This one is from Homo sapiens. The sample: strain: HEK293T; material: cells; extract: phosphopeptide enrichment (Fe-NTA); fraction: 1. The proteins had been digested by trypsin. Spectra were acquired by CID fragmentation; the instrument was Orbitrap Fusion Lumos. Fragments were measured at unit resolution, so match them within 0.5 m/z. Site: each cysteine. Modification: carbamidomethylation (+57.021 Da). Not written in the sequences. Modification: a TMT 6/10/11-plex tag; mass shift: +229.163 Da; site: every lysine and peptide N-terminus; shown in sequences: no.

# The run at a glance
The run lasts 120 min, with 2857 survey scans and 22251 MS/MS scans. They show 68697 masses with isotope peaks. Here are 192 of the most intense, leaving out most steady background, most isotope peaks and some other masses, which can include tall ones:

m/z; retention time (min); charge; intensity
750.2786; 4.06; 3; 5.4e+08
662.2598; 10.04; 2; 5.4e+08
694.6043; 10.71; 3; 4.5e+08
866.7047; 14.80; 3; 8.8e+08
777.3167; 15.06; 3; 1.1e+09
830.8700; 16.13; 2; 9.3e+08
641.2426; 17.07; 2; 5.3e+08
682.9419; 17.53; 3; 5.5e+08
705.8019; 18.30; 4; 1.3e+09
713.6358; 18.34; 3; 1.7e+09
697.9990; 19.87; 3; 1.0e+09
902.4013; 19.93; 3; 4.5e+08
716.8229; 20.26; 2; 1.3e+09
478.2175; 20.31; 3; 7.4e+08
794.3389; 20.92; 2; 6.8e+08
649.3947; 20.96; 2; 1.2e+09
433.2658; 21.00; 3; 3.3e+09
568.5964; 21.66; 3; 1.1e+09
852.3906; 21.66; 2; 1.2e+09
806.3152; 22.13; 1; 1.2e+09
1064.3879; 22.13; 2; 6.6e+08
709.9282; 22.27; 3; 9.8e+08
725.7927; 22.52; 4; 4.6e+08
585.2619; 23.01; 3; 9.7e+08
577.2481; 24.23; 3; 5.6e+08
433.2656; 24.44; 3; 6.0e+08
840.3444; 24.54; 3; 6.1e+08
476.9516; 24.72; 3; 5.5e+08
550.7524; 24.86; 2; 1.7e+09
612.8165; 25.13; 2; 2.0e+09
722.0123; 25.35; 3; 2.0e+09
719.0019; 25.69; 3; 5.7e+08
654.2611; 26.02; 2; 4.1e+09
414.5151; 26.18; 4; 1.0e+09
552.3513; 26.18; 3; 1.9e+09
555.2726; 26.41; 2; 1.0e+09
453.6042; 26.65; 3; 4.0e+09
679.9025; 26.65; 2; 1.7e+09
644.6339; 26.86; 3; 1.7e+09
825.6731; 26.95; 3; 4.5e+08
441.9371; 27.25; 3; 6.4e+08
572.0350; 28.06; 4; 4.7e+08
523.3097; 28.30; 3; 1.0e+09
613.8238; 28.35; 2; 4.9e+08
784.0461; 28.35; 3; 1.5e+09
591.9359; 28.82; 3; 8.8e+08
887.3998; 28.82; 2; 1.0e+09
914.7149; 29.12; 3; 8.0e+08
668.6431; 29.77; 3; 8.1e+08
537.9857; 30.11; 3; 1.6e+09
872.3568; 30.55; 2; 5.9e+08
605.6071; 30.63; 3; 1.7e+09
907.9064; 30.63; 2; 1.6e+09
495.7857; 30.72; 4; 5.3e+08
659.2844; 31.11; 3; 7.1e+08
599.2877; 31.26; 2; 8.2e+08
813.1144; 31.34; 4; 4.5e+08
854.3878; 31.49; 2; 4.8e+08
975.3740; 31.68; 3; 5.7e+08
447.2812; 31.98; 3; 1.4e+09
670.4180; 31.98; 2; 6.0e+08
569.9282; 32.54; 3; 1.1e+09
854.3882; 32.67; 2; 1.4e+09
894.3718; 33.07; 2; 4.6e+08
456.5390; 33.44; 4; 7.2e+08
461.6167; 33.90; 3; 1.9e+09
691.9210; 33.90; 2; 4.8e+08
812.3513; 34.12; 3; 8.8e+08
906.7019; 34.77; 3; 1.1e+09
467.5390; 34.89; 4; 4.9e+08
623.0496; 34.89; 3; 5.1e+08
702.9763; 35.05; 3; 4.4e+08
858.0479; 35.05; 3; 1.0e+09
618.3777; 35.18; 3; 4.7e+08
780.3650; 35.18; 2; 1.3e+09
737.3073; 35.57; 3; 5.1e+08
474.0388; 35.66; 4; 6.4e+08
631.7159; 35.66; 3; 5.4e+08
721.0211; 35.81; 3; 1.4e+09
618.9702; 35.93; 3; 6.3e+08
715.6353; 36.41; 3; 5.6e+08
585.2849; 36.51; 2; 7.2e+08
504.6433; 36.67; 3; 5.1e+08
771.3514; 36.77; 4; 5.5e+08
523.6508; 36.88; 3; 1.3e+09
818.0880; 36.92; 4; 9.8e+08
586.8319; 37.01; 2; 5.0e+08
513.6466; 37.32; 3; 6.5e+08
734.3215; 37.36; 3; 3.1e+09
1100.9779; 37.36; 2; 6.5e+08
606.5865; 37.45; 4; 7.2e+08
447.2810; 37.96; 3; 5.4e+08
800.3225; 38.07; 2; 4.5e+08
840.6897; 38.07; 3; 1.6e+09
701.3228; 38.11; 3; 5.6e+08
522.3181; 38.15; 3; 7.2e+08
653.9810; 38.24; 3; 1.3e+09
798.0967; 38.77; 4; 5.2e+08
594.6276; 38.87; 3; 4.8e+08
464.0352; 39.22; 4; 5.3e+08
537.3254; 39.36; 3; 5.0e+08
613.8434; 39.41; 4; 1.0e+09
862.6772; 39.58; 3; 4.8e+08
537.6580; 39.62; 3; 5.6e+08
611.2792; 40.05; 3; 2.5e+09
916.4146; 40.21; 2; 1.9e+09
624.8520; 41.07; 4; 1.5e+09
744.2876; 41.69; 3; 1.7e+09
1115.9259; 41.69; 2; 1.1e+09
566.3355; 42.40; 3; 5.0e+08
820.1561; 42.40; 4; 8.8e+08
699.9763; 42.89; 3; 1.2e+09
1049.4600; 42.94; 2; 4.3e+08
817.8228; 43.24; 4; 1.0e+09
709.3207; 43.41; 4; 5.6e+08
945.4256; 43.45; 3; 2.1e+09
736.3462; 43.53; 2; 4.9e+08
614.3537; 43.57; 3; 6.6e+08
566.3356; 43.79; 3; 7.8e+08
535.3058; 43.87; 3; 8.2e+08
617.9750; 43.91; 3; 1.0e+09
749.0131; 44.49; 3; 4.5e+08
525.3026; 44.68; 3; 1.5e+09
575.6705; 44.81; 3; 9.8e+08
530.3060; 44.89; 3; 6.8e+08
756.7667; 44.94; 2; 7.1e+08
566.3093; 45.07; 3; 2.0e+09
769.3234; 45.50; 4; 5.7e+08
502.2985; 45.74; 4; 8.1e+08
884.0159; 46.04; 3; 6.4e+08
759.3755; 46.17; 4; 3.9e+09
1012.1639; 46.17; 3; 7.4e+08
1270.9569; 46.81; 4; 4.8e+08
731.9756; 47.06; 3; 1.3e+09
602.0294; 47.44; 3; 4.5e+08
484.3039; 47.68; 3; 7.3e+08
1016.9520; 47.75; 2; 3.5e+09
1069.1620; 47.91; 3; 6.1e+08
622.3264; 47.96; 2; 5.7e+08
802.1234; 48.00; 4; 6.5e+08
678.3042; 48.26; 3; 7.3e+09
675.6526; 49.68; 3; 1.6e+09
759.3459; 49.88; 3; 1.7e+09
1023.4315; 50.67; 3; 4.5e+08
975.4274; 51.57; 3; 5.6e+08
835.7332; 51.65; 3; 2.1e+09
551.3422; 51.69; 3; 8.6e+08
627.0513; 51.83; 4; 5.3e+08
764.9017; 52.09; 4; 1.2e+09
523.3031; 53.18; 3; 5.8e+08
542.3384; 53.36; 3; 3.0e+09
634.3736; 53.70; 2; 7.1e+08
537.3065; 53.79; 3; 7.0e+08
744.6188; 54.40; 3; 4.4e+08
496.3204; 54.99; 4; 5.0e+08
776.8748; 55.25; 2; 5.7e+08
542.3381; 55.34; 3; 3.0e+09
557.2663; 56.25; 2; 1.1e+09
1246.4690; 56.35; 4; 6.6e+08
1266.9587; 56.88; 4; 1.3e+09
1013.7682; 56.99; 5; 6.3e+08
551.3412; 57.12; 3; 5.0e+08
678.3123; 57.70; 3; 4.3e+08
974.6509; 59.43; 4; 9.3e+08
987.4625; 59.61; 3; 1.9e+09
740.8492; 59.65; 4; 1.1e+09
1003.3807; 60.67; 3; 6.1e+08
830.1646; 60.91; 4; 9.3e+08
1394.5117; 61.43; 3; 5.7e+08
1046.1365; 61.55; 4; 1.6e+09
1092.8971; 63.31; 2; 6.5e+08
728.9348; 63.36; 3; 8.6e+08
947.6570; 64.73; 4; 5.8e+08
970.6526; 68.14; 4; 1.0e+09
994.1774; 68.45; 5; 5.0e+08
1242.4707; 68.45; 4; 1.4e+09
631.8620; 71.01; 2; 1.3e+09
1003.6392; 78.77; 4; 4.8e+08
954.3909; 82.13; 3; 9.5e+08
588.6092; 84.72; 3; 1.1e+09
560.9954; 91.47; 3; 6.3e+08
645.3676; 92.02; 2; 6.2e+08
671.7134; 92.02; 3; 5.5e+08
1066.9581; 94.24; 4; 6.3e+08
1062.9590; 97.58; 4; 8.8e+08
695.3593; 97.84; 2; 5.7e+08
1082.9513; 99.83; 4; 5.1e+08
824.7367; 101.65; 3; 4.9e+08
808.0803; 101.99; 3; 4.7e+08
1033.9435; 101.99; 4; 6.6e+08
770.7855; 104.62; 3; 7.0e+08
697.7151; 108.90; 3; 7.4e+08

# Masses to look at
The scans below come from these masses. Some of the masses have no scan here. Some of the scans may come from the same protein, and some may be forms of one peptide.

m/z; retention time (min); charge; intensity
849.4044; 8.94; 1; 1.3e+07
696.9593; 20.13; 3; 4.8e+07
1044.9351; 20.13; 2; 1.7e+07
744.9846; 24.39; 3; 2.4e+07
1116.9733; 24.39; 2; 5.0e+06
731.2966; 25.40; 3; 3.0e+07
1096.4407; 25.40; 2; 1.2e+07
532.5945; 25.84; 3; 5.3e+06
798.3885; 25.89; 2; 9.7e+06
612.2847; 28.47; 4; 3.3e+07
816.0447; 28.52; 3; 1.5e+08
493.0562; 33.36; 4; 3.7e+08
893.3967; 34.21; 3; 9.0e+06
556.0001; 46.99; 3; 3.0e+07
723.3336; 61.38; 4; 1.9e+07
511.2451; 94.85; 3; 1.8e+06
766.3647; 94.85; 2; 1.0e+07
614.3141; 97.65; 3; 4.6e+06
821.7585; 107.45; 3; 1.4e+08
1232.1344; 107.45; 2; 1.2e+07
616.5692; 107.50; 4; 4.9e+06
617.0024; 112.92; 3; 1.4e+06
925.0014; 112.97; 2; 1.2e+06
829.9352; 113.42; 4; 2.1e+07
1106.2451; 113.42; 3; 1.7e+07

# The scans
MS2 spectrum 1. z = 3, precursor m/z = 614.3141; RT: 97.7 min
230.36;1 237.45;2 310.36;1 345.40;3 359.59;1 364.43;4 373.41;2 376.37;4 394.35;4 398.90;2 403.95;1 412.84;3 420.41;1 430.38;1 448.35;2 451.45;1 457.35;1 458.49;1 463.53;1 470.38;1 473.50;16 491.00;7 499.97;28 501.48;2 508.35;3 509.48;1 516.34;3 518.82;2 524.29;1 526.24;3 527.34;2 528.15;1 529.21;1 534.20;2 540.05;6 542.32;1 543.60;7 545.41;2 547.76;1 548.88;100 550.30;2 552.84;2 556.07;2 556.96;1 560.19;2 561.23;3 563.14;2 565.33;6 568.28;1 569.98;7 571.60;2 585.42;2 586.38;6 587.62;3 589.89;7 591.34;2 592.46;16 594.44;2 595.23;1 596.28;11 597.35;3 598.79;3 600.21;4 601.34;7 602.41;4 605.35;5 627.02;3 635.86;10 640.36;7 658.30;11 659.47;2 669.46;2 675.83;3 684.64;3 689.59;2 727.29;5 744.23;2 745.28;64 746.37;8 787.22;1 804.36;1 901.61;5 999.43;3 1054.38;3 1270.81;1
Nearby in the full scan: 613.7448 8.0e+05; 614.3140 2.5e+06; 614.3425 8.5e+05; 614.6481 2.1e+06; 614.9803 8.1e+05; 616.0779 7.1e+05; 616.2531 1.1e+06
Identified fragments:
376.37	y1
473.50	y2
394.35	y4(2+)
999.43	y6
548.88	y7(2+)
658.30	b4
745.28	b5
1054.38	b8
601.34	b9(2+)
345.40	y4-H3PO4(2+)
901.61	y6-H3PO4
727.29	b5-H2O
635.86	b10-H3PO4(2+)
499.97	y7-H3PO4(2+) or y6(2+)
592.46	y8(2+) or b9-H2O(2+)
659.47	b4 iso1
746.37	b5 iso1
Shortlist:
* PMSISPPDFS[+79.9663]PK	0.99

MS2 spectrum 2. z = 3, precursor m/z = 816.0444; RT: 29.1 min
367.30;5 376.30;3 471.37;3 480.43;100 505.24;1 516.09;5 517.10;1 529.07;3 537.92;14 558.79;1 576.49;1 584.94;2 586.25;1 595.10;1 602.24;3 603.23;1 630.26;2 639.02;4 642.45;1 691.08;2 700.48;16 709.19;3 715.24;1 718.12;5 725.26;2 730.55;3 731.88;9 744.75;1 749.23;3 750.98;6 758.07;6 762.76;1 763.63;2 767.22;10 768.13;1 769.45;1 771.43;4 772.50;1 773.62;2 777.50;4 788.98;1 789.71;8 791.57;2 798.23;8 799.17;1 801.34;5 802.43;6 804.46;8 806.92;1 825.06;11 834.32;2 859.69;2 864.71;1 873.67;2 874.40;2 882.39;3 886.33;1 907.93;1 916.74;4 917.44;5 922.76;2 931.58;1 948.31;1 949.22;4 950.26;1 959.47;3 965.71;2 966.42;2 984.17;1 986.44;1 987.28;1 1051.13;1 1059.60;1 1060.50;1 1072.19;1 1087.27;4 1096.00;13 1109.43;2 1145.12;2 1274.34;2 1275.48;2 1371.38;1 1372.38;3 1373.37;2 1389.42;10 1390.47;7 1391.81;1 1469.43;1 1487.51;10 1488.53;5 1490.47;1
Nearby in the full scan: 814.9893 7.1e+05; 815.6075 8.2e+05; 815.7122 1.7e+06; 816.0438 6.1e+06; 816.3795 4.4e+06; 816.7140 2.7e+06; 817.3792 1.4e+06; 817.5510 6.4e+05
Identified fragments:
376.30	y1
367.30	y2(2+)
959.47	y4
480.43	y4(2+)
537.92	y5(2+)
731.88	y9(2+)
825.06	y11(2+)
882.39	y12(2+)
516.09	b3
798.23	b5
1372.38	b11
1487.51	b12
700.48	b5-H3PO4
1274.34	b11-H3PO4
1389.42	b12-H3PO4
517.10	b3 iso1
799.17	b5 iso1
1275.48	b11-H3PO4 iso1
1373.37	b11 iso1
1390.47	b12-H3PO4 iso1
1488.53	b12 iso1
Shortlist:
* GNDS[+79.9663]DGEGESDDPEKK	0.98

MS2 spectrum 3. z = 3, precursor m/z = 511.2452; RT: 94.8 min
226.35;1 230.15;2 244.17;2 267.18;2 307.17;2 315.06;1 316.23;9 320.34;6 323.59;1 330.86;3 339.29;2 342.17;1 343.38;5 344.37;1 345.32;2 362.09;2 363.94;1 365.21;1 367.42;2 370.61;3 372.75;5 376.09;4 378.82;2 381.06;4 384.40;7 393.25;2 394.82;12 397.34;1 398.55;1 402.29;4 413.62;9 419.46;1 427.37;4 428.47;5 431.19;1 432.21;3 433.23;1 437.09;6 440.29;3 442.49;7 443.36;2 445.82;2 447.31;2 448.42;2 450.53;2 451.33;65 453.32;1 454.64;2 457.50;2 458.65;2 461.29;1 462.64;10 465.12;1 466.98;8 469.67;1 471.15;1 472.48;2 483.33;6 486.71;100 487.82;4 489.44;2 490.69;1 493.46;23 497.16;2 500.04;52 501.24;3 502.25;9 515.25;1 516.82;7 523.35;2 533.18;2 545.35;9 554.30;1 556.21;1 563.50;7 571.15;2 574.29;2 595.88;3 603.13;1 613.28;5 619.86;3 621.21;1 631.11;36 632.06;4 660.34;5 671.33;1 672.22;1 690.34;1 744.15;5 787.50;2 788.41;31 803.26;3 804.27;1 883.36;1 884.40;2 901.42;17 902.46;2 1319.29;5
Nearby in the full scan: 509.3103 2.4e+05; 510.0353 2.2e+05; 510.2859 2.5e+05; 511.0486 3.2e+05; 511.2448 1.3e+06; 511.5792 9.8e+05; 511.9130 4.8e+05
Identified fragments:
500.04	y4
631.11	y5
316.23	y5(2+)
744.15	y6
372.75	y6(2+)
432.21	b2
660.34	b4
788.41	b5
394.82	b5(2+)
901.42	b6
451.33	b6(2+)
516.82	b7(2+)
595.88	b9(2+)
345.32	y3-H3PO4
402.29	y4-H3PO4
502.25	y9-H3PO4(2+)
545.35	b3 or b8(2+)
501.24	y4 iso1
632.06	y5 iso1
902.46	b6 iso1
Shortlist:
* AMLDQLMGTS[+79.9663]R	0.98

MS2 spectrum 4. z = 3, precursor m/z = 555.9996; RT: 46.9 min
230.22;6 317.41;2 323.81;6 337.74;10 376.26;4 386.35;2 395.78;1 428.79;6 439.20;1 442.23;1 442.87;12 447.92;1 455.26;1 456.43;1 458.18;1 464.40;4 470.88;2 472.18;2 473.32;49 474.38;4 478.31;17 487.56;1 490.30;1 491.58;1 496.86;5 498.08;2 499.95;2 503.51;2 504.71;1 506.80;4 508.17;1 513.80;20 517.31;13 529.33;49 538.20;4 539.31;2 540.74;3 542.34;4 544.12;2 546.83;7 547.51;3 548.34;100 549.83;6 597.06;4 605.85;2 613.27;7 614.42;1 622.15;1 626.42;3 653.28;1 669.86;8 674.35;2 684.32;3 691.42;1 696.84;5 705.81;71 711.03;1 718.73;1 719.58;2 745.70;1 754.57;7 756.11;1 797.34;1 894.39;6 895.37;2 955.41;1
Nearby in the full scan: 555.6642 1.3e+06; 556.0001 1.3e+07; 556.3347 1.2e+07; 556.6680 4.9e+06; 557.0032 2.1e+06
Identified fragments:
376.26	y1
473.32	y2
496.86	y7(2+)
674.35	b2
337.74	b2(2+)
442.87	b4(2+)
478.31	b5(2+)
513.80	b6(2+)
542.34	y3-H3PO4
626.42	y8-H3PO4(2+)
754.57	b3-NH3
548.34	b7-H3PO4(2+)
597.06	b8-H3PO4(2+)
474.38	y2 iso1
Shortlist:
* SKPLAAS[+79.9663]PK	0.99

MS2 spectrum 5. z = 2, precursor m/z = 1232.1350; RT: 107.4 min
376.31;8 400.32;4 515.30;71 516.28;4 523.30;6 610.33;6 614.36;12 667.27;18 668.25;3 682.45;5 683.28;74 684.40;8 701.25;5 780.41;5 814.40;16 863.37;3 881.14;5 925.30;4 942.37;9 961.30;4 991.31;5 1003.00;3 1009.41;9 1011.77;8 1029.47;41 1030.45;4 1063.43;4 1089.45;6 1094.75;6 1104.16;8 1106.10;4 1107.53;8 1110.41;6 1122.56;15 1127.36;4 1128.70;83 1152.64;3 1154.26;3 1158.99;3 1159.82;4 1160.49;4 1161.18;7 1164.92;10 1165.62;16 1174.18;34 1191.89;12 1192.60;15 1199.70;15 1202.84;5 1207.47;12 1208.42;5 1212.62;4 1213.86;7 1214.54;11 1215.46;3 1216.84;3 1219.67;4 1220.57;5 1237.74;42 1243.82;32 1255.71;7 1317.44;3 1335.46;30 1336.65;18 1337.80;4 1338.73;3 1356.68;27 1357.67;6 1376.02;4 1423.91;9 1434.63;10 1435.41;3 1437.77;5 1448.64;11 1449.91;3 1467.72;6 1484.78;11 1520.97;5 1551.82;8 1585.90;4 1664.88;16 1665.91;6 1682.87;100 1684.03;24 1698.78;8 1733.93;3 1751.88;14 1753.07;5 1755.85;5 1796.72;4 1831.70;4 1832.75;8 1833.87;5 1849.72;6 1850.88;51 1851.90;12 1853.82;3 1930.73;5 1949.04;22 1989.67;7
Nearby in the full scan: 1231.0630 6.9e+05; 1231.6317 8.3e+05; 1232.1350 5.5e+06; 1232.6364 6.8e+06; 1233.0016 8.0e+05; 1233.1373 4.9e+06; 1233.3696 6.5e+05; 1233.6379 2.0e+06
Identified fragments:
376.31	y1
523.30	y2
610.33	y3
667.27	y4
814.40	y5
942.37	y6
1029.47	y7
1128.70	y8
1243.82	y9
1356.68	y10
1484.78	y11
1585.90	y12
1682.87	y13
1949.04	y15
400.32	b2
515.30	b3
614.36	b4
1107.53	b8
1220.57	b9
1335.46	b10
1434.63	b11
1796.72	b14
1853.82	b15
1467.72	y11-NH3
1664.88	y13-H2O
1751.88	y14-H3PO4
1832.75	y14-NH3
1850.88	y15-H3PO4
683.28	b5-H3PO4
780.41	b6-H3PO4
961.30	b7-H2O
1009.41	b8-H3PO4
1089.45	b8-H2O
1122.56	b9-H3PO4
1237.74	b10-H3PO4
1423.91	b12-H3PO4
1551.82	b13-H3PO4
1698.78	b14-H3PO4
1755.85	b15-H3PO4
1192.60	a9
516.28	b3 iso1
668.25	y4 iso1
684.40	b5-H3PO4 iso1
1030.45	y7 iso1
1357.67	y10 iso1
1684.03	y13 iso1
1753.07	y14-H3PO4 iso1
1833.87	y14-NH3 iso1
1851.90	y15-H3PO4 iso1
Shortlist:
* LGDVS[+79.9663]PTQIDVSQFGSFK	0.95

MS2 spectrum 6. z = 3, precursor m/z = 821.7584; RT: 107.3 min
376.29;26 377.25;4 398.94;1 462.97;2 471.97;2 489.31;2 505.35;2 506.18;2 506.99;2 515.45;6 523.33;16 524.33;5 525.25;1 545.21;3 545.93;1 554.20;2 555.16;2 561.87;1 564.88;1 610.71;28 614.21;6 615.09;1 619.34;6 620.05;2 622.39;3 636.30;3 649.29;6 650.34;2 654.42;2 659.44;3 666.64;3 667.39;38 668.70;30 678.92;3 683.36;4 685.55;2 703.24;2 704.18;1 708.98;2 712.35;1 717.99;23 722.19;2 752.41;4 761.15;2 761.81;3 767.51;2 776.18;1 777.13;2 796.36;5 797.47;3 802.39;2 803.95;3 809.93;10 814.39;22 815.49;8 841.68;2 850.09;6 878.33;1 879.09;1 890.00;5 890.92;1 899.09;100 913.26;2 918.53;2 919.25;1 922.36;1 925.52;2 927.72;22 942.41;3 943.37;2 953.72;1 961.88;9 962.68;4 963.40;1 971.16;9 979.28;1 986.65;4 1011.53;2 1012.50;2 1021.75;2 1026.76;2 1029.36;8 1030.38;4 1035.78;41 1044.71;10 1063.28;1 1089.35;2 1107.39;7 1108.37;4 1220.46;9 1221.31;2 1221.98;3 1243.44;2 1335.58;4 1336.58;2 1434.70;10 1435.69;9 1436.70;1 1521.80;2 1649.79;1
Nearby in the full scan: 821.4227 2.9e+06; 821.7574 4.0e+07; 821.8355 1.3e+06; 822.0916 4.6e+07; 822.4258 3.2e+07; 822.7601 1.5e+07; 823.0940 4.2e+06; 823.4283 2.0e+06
The same neutral mass as scan 5, at another charge and at about the same time. Recurring here: that scan's b9, b10, b11, y1, y2, y4, y5 and y6.
Identified fragments:
376.29	y1
523.33	y2
667.39	y4
814.39	y5
942.41	y6
622.39	y9(2+)
678.92	y10(2+)
1107.39	b8
1220.46	b9
610.71	b9(2+)
1335.58	b10
668.70	b10(2+)
1434.70	b11
717.99	b11(2+)
899.09	b14(2+)
927.72	b15(2+)
971.16	b16(2+)
1044.71	b17(2+)
649.29	y4-H2O
796.36	y5-H2O
1011.53	y7-H2O
683.36	b5-H3PO4
619.34	b10-H3PO4(2+)
850.09	b14-H3PO4(2+)
961.88	b16-H2O(2+)
1035.78	b17-H2O(2+)
377.25	y1 iso1
524.33	y2 iso1
815.49	y5 iso1
943.37	y6 iso1
1108.37	b8 iso1
1221.31	b9 iso1
1435.69	b11 iso1
Shortlist:
* LGDVS[+79.9663]PTQIDVSQFGSFK	0.98

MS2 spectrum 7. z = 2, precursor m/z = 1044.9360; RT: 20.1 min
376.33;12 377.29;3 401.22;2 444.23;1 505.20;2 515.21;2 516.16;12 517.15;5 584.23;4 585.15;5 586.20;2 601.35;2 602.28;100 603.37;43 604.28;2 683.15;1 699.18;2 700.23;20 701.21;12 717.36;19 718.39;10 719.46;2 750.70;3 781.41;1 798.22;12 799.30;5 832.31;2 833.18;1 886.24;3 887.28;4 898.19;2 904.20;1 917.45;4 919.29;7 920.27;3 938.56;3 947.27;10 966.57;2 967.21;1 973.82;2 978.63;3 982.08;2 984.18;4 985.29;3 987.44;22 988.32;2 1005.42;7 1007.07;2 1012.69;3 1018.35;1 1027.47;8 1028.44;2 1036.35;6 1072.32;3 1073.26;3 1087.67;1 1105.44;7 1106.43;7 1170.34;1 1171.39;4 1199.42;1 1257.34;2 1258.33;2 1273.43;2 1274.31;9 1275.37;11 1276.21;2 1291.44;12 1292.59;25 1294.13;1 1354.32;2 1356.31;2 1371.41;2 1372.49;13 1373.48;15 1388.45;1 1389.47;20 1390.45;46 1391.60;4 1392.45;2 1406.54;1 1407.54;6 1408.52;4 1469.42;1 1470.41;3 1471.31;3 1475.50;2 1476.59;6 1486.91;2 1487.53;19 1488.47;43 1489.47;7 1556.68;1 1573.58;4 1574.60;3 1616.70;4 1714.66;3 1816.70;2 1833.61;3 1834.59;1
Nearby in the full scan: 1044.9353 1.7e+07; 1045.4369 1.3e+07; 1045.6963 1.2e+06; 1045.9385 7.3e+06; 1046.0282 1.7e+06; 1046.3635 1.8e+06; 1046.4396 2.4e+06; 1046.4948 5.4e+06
Compared with scan 2, the neutral mass is about 357.25 Da lighter. The peaks in common include scan 2's b3, b5, b11, b12 and y1. Moved by the same mass: that scan's y4 to 602.28 (y3 here).
Identified fragments:
376.33	y1
602.28	y3
717.36	y4
919.29	y6
1105.44	y8
1291.44	y10
1573.58	y12
516.16	b3
798.22	b5
984.18	b7
1372.49	b11
1487.53	b12
584.23	y3-H2O
699.18	y4-H2O
1475.50	y12-H3PO4
585.15	b4-H3PO4
700.23	b5-H3PO4
886.24	b7-H3PO4
1072.32	b9-H3PO4
1274.31	b11-H3PO4
1389.47	b12-H3PO4
1470.41	b12-NH3
377.29	y1 iso1
517.15	b3 iso1
586.20	b4-H3PO4 iso1
603.37	y3 iso1
718.39	y4 iso1
799.30	b5 iso1
920.27	y6 iso1
985.29	b7 iso1
1471.31	b12-NH3 iso1
1574.60	y12 iso1
Shortlist:
* GNDS[+79.9663]DGEGESDDPEK	0.99

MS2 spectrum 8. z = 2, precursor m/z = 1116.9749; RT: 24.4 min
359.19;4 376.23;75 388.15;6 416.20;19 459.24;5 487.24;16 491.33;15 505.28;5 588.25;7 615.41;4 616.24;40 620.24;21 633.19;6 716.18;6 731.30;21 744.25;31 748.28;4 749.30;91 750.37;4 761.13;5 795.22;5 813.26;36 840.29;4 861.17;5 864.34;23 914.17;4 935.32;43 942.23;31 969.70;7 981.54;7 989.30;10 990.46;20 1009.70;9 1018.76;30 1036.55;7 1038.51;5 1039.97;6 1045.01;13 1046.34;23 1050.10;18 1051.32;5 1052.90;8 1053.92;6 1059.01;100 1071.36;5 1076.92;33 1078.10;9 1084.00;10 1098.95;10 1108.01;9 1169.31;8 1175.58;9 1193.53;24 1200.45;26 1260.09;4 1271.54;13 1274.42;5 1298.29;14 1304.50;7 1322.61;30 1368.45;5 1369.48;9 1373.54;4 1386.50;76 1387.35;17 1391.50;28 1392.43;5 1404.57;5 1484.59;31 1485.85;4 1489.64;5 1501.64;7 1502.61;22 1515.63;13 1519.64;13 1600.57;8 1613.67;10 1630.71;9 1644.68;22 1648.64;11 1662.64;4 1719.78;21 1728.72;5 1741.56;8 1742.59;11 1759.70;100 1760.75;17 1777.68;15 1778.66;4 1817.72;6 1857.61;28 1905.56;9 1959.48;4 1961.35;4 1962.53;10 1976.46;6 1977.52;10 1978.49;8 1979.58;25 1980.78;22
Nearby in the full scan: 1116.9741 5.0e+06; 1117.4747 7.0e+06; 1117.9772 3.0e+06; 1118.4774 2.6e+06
Identified fragments:
376.23	y1
491.33	y2
620.24	y3
749.30	y4
864.34	y5
935.32	y6
1193.53	y8
1322.61	y9
1489.64	y10
1817.72	y13
416.20	b2
487.24	b3
616.24	b4
744.25	b5
1169.31	b8
1298.29	b9
1369.48	b10
1484.59	b11
1613.67	b12
1742.59	b13
1857.61	b14
359.19	y1-NH3
731.30	y4-H2O
1046.34	y7-H2O
1304.50	y9-H2O
1391.50	y10-H3PO4
1519.64	y11-H3PO4
1600.57	y11-NH3
1648.64	y12-H3PO4
1728.72	y12-H2O
1719.78	y13-H3PO4
813.26	b6-H3PO4
942.23	b7-H3PO4
1071.36	b8-H3PO4
1200.45	b9-H3PO4
1271.54	b10-H3PO4
1386.50	b11-H3PO4
1515.63	b12-H3PO4
1644.68	b13-H3PO4
1759.70	b14-H3PO4
388.15	a2
459.24	a3
588.25	a4
1108.01	precursor-H2O(2+)
750.37	y4 iso1
1387.35	b11-H3PO4 iso1
1392.43	y10-H3PO4 iso1
1760.75	b14-H3PO4 iso1
Shortlist:
* GEAEQS[+79.9663]EEEADEEDK	0.99

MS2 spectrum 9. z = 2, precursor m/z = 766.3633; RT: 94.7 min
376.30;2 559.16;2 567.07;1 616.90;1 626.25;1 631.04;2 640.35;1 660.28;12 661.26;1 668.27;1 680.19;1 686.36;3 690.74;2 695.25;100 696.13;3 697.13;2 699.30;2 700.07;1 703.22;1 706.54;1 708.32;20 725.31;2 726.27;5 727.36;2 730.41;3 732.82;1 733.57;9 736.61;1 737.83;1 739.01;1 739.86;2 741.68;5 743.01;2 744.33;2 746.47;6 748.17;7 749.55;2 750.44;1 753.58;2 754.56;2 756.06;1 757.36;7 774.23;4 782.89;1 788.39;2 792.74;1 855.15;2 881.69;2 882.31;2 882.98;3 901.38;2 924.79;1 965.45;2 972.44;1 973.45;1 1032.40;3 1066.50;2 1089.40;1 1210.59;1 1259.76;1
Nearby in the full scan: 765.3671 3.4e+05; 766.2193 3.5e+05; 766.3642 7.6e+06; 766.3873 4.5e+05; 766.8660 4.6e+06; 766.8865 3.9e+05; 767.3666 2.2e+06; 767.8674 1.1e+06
Identified fragments:
660.28	b4
901.38	b6
1032.40	b7
726.27	y6-H2O
774.23	y7-H3PO4
757.36	precursor-H2O(2+)
661.26	b4 iso1
727.36	y6-H2O iso1
Shortlist:
* AMLDQLMGTS[+79.9663]R	0.55
* AMLDQLMGT[+79.9663]SR	0.35
Localization is not certain.

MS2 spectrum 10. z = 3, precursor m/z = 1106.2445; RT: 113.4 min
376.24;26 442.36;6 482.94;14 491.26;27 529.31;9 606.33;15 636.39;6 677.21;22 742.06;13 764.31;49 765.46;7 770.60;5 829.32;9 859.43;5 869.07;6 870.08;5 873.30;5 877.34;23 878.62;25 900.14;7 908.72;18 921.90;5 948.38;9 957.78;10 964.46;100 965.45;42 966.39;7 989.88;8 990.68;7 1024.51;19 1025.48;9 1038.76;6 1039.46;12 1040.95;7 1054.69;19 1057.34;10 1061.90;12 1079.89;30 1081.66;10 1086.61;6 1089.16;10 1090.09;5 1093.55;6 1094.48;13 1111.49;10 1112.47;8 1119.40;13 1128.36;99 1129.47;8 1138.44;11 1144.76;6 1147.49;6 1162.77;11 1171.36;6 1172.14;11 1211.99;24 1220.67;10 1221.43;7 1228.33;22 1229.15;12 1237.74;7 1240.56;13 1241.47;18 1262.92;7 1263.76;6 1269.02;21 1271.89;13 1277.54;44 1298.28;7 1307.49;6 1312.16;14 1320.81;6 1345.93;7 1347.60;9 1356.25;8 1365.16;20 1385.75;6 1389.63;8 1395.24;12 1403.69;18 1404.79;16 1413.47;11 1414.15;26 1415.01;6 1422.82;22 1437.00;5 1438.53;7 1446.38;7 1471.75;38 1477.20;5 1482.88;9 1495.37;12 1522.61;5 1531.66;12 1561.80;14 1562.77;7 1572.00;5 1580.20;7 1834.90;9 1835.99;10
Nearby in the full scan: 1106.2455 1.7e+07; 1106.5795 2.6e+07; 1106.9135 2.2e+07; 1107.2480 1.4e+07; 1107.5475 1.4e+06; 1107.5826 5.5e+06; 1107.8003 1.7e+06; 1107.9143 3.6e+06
Identified fragments:
376.24	y1
491.26	y2
606.33	y3
677.21	y4
764.31	y5
877.34	y6
1024.51	y7
1111.49	y8
1240.56	y9
1403.69	y10
1561.80	y12
1834.90	y15
1079.89	y18(2+)
1128.36	y19(2+)
442.36	b2
529.31	b3
1482.88	b11
742.06	b11(2+)
770.60	b12(2+)
878.62	b14(2+)
921.90	b15(2+)
957.78	b16(2+)
1039.46	b17(2+)
1220.67	b20(2+)
1277.54	b21(2+)
1320.81	b22(2+)
1356.25	b23(2+)
1414.15	b24(2+)
859.43	y6-H2O
1093.55	y8-H2O
1162.77	y20-H3PO4(2+)
1389.63	y24-H3PO4(2+)
482.94	b7-H3PO4(2+)
636.39	b10-H3PO4(2+)
873.30	b15-H3PO4(2+)
908.72	b16-H3PO4(2+)
989.88	b17-H3PO4(2+)
1054.69	b18-H3PO4(2+)
1228.33	b21-H3PO4(2+)
1307.49	b23-H3PO4(2+)
1365.16	b24-H3PO4(2+)
964.46	y25-H3PO4(3+) or b7-H3PO4
1094.48	y8-NH3 or b18-H2O(2+)
1271.89	b22-H3PO4(2+) or b10-H3PO4
1312.16	b22-NH3(2+) or b22-H2O(2+)
1025.48	y7 iso1
1112.47	y8 iso1
1404.79	y10 iso1
1562.77	y12 iso1
1835.99	y15 iso1
Shortlist:
* VLSPLRS[+79.9663]PPLIGSESAYESFLSADDK	0.90
* VLS[+79.9663]PLRSPPLIGSESAYESFLSADDK	0.10
Localization is not certain.

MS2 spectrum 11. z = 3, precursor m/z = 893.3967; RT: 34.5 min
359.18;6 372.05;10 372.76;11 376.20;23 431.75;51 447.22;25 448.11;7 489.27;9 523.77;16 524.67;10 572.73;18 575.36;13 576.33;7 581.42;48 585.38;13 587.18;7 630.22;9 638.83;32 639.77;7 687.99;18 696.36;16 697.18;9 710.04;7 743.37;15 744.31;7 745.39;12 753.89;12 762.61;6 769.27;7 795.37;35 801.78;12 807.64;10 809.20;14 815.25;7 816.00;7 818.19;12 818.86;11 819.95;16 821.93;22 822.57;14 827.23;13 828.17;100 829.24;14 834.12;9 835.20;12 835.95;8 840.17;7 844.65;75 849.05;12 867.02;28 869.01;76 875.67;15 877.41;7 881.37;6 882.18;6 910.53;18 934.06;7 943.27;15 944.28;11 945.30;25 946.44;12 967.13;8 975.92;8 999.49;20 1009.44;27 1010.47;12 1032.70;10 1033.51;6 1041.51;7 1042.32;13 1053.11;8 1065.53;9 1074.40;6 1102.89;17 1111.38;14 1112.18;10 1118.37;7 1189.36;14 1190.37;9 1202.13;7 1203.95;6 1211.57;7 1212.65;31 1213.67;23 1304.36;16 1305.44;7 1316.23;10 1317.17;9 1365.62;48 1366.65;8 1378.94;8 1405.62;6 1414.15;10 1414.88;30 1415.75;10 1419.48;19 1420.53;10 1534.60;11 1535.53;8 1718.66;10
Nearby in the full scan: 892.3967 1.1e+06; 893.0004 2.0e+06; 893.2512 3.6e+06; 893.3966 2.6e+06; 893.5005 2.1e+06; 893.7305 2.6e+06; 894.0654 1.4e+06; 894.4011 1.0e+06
Identified fragments:
376.20	y1
431.75	y3(2+)
489.27	y4(2+)
630.22	y6(2+)
687.99	y7(2+)
745.39	y8(2+)
359.18	b1
587.18	b3
945.30	b6
1074.40	b7
1189.36	b8
1304.36	b9
1419.48	b10
1534.60	b11
581.42	y6-H3PO4(2+)
638.83	y7-H3PO4(2+)
696.36	y8-H3PO4(2+)
753.89	y9-H3PO4(2+)
1718.66	b13-H3PO4
1102.89	b15-H3PO4(2+)
572.73	y5(2+) or y10-H2O(3+)
1111.38	y14(2+) or y15-H3PO4(2+)
946.44	b6 iso1
1190.37	b8 iso1
1305.44	b9 iso1
1420.53	b10 iso1
1535.53	b11 iso1
Shortlist:
* EVENEDEDDDDS[+79.9663]DKEK	0.99

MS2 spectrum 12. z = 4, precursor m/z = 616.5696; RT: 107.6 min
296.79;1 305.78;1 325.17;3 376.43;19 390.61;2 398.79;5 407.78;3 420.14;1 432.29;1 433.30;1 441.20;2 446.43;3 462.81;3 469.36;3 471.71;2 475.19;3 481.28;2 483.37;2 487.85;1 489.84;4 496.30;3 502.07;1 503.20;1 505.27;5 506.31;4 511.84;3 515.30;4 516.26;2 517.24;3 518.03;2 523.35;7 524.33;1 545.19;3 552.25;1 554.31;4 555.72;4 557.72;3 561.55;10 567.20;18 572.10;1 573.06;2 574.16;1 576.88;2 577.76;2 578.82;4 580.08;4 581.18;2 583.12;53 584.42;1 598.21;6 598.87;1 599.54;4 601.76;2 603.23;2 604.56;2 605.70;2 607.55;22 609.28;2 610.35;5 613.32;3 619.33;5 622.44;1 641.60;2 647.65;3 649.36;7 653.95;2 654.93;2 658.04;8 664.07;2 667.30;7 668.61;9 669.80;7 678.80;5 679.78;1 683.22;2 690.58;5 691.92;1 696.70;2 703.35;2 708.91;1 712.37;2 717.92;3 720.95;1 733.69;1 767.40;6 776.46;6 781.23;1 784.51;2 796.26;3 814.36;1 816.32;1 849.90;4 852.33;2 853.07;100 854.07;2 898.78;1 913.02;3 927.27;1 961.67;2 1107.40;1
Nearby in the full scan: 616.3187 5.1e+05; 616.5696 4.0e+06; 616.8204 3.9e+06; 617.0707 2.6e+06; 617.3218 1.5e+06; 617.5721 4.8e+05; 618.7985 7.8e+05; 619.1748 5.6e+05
The same neutral mass as scan 6, in a different charge state and at about the same time. The peaks in common include that scan's b10(2+), y1, y2 and y4.
Identified fragments:
376.43	y1
523.35	y2
610.35	y3
667.30	y4
515.30	b3
668.61	b10(2+)
649.36	y4-H2O
561.55	b9-H3PO4(2+)
619.33	b10-H3PO4(2+)
712.37	b12-H3PO4(2+)
776.46	b13-H3PO4(2+)
516.26	b3 iso1
524.33	y2 iso1
Shortlist:
* LGDVS[+79.9663]PTQIDVSQFGSFK	0.98

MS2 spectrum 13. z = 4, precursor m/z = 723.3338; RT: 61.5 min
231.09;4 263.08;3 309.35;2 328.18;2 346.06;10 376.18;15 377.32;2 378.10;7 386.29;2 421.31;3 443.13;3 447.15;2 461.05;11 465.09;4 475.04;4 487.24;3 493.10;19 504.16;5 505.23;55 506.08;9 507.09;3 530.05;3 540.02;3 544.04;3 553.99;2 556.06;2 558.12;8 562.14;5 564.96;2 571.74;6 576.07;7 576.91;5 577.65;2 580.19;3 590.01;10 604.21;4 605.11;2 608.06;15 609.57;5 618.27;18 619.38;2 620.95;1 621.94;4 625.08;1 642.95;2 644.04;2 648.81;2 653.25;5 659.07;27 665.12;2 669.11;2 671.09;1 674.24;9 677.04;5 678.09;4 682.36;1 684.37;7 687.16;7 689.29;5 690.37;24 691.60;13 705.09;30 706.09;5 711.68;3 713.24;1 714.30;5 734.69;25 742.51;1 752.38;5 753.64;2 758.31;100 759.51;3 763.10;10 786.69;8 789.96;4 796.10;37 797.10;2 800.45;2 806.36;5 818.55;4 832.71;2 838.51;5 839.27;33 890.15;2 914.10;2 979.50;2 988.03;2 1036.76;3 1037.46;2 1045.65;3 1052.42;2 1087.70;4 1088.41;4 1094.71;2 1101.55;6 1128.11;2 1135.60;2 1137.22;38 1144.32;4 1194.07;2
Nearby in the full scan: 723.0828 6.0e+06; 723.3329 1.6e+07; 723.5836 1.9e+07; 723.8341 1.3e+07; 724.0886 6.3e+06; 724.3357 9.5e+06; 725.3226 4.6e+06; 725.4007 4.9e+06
Identified fragments:
376.18	y1
505.23	y2
618.27	y3
689.29	y4
818.55	y5
1101.55	b17(2+)
734.69	b17(3+)
1137.22	b18(2+)
758.31	b18(3+)
796.10	b19(3+)
839.27	b20(3+)
421.31	b6-H3PO4(2+)
642.95	b10-H3PO4(2+)
659.07	b16-H3PO4(3+)
1052.42	b17-H3PO4(2+)
377.32	y1 iso1
506.08	y2 iso1
619.38	y3 iso1
Shortlist:
* RES[+79.9663]VASGDDRAEEDMDEAIEK	0.55
* RESVAS[+79.9663]GDDRAEEDMDEAIEK	0.45
Localization is not certain.

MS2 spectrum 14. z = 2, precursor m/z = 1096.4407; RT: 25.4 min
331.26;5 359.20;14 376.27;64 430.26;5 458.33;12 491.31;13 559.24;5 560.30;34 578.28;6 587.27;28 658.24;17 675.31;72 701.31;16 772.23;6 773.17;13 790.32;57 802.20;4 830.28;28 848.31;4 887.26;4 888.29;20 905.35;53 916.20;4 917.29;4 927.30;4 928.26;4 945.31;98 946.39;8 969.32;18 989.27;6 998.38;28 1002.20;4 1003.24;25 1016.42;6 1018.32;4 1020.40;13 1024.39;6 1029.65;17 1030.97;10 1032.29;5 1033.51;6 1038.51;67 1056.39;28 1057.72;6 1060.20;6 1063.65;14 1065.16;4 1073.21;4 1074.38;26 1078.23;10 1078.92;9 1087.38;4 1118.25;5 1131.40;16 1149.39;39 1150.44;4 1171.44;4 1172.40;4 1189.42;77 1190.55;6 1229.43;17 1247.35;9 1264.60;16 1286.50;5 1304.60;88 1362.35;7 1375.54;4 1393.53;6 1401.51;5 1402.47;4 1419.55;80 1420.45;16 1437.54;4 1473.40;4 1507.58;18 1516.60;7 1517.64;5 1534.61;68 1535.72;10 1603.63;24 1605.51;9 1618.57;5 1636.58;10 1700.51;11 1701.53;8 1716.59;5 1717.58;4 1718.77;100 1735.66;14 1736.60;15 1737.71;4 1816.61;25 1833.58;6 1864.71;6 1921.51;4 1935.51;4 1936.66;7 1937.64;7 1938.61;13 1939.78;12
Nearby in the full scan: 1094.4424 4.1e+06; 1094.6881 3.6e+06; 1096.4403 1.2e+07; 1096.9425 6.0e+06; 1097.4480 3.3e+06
Compared with scan 11, this peptide measures about 486.30 Da lighter. Recurring here: that scan's b3, b6, b7, b8, b9, b10, b11 and y1.
Identified fragments:
376.27	y1
491.31	y2
658.24	y3
773.17	y4
888.29	y5
1003.24	y6
1118.25	y7
1247.35	y8
1362.35	y9
1605.51	y11
1833.58	y13
359.20	b1
458.33	b2
587.27	b3
701.31	b4
830.28	b5
945.31	b6
1074.38	b7
1189.42	b8
1304.60	b9
1419.55	b10
1534.61	b11
1816.61	b13
560.30	y3-H3PO4
675.31	y4-H3PO4
790.32	y5-H3PO4
905.35	y6-H3PO4
1020.40	y7-H3PO4
1149.39	y8-H3PO4
1229.43	y8-H2O
1264.60	y9-H3PO4
1393.53	y10-H3PO4
1473.40	y10-H2O
1507.58	y11-H3PO4
1636.58	y12-H3PO4
1716.59	y12-H2O
1735.66	y13-H3PO4
927.30	b6-H2O
1056.39	b7-H2O
1171.44	b8-H2O
1172.40	b8-NH3
1286.50	b9-H2O
1401.51	b10-H2O
1516.60	b11-H2O
1603.63	b12-H3PO4
1718.77	b13-H3PO4
331.26	a1
430.26	a2
559.24	a3
1087.38	precursor-H2O(2+)
946.39	b6 iso1
1150.44	y8-H3PO4 iso1
1190.55	b8 iso1
1420.45	b10 iso1
1535.72	b11 iso1
1736.60	y13-H3PO4 iso1
Shortlist:
* EVENEDEDDDDS[+79.9663]DK	0.99

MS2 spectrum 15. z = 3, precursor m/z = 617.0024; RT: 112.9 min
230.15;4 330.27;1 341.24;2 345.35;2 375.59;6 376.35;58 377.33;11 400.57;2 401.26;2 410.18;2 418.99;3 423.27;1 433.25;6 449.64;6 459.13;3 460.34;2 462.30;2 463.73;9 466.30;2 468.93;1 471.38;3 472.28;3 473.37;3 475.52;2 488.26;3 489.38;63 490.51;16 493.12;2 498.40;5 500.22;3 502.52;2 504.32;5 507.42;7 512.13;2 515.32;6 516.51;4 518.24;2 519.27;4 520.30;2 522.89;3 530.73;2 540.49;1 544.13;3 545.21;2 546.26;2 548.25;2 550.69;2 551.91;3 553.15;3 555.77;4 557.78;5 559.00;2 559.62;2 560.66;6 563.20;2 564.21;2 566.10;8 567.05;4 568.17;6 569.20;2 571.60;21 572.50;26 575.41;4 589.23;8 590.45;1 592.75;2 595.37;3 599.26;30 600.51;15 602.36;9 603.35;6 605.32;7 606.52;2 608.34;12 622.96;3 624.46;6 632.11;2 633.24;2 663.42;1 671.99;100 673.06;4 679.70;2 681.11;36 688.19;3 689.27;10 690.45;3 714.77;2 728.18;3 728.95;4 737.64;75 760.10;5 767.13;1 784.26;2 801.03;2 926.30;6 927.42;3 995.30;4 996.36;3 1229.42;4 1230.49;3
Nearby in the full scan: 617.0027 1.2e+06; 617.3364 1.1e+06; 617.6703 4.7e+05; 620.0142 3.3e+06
Identified fragments:
376.35	y1
489.38	y2
602.36	y3
689.27	y4
515.32	b3
926.30	b6
463.73	b6(2+)
681.11	b10(2+)
737.64	b11(2+)
571.60	b8-H2O(2+)
671.99	b10-H2O(2+)
377.33	y1 iso1
490.51	y2 iso1
690.45	y4 iso1
927.42	b6 iso1
Shortlist:
* DAVS[+79.9663]PFSFSLLK	0.99

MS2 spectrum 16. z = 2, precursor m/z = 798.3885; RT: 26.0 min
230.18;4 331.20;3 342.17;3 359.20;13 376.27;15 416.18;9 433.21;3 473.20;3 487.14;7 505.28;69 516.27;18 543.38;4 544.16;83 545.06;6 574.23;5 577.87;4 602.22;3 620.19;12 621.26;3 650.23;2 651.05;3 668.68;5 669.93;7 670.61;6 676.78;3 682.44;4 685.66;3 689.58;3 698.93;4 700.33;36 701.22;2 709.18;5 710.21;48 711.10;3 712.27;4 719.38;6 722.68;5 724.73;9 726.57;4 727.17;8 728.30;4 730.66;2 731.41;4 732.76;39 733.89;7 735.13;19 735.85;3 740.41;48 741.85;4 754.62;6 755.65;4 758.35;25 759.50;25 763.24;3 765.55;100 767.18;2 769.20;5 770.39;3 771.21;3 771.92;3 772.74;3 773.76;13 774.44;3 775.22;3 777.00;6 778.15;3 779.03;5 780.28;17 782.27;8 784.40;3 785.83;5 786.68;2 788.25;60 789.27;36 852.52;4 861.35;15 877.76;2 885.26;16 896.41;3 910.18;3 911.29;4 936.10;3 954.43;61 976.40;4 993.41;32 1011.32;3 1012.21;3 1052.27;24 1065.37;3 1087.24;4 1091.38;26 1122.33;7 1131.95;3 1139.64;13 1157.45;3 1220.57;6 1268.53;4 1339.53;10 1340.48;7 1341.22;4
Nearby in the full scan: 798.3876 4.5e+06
Identified fragments:
376.27	y1
505.28	y2
620.19	y3
788.25	y5
1052.27	y7
359.20	b1
416.18	b2
544.16	b3
976.40	b7
1091.38	b8
602.22	y3-H2O
954.43	y7-H3PO4
1139.64	y9-H3PO4
710.21	b5-H3PO4
993.41	b8-H3PO4
1122.33	b9-H3PO4
331.20	a1
516.27	a3
780.28	a5
545.06	b3 iso1
621.26	y3 iso1
711.10	b5-H3PO4 iso1
Shortlist:
* EGQPS[+79.9663]PADEK	0.99

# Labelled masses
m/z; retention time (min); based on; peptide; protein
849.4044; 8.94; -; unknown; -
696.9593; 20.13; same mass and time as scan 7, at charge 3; GNDS[+79.9663]DGEGESDDPEK; VPS4B
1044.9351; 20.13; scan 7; GNDS[+79.9663]DGEGESDDPEK; VPS4B
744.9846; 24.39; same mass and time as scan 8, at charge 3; GEAEQS[+79.9663]EEEADEEDK; MAP1B
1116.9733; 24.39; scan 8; GEAEQS[+79.9663]EEEADEEDK; MAP1B
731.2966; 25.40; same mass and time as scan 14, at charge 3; EVENEDEDDDDS[+79.9663]DK; BCCIP
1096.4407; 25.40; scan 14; EVENEDEDDDDS[+79.9663]DK; BCCIP
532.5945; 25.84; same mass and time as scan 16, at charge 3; EGQPS[+79.9663]PADEK; VPS4B
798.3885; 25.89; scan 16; EGQPS[+79.9663]PADEK; VPS4B
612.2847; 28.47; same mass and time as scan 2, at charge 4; GNDS[+79.9663]DGEGESDDPEKK; VPS4B
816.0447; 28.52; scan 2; GNDS[+79.9663]DGEGESDDPEKK; VPS4B
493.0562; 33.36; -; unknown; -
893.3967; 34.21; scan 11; EVENEDEDDDDS[+79.9663]DKEK; BCCIP
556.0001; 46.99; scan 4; SKPLAAS[+79.9663]PK; MAP1B
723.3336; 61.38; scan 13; RES[+79.9663]VASGDDRAEEDMDEAIEK (site uncertain); MAP1B
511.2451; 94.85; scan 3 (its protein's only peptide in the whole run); AMLDQLMGTS[+79.9663]R; LUC7L2 (rests on one peptide)
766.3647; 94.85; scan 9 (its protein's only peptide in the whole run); AMLDQLMGTS[+79.9663]R (site uncertain); LUC7L2 (rests on one peptide)
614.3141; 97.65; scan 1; PMSISPPDFS[+79.9663]PK; MAP1B
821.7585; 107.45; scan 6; LGDVS[+79.9663]PTQIDVSQFGSFK; MAP1B
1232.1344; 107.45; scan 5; LGDVS[+79.9663]PTQIDVSQFGSFK; MAP1B
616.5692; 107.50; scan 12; LGDVS[+79.9663]PTQIDVSQFGSFK; MAP1B
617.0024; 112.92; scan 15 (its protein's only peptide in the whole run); DAVS[+79.9663]PFSFSLLK; ANKRD52 (rests on one peptide)
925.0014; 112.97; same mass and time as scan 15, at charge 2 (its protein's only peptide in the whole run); DAVS[+79.9663]PFSFSLLK; ANKRD52 (rests on one peptide)
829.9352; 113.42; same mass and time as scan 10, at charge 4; VLSPLRS[+79.9663]PPLIGSESAYESFLSADDK (site uncertain); MAP1B
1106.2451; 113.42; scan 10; VLSPLRS[+79.9663]PPLIGSESAYESFLSADDK (site uncertain); MAP1B

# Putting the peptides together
- Scans 1, 4, 5, 6, 8, 10, 12 and 13: 6 peptides of Microtubule-associated protein 1B (MAP1B, P46821). These scans cover residues 990-1025, 1394-1419, 1497-1514, 1616-1627 and 2265-2273 of its 2468 residues.
- Scans 2, 7 and 16: 3 peptides of Vacuolar protein sorting-associated protein 4B (VPS4B, O75351). These scans cover residues 89-114 of its 444 residues.
- Scans 11 and 14: 2 peptides of BRCA2 and CDKN1A-interacting protein (BCCIP, Q9P287). These scans cover residues 31-46 of its 314 residues.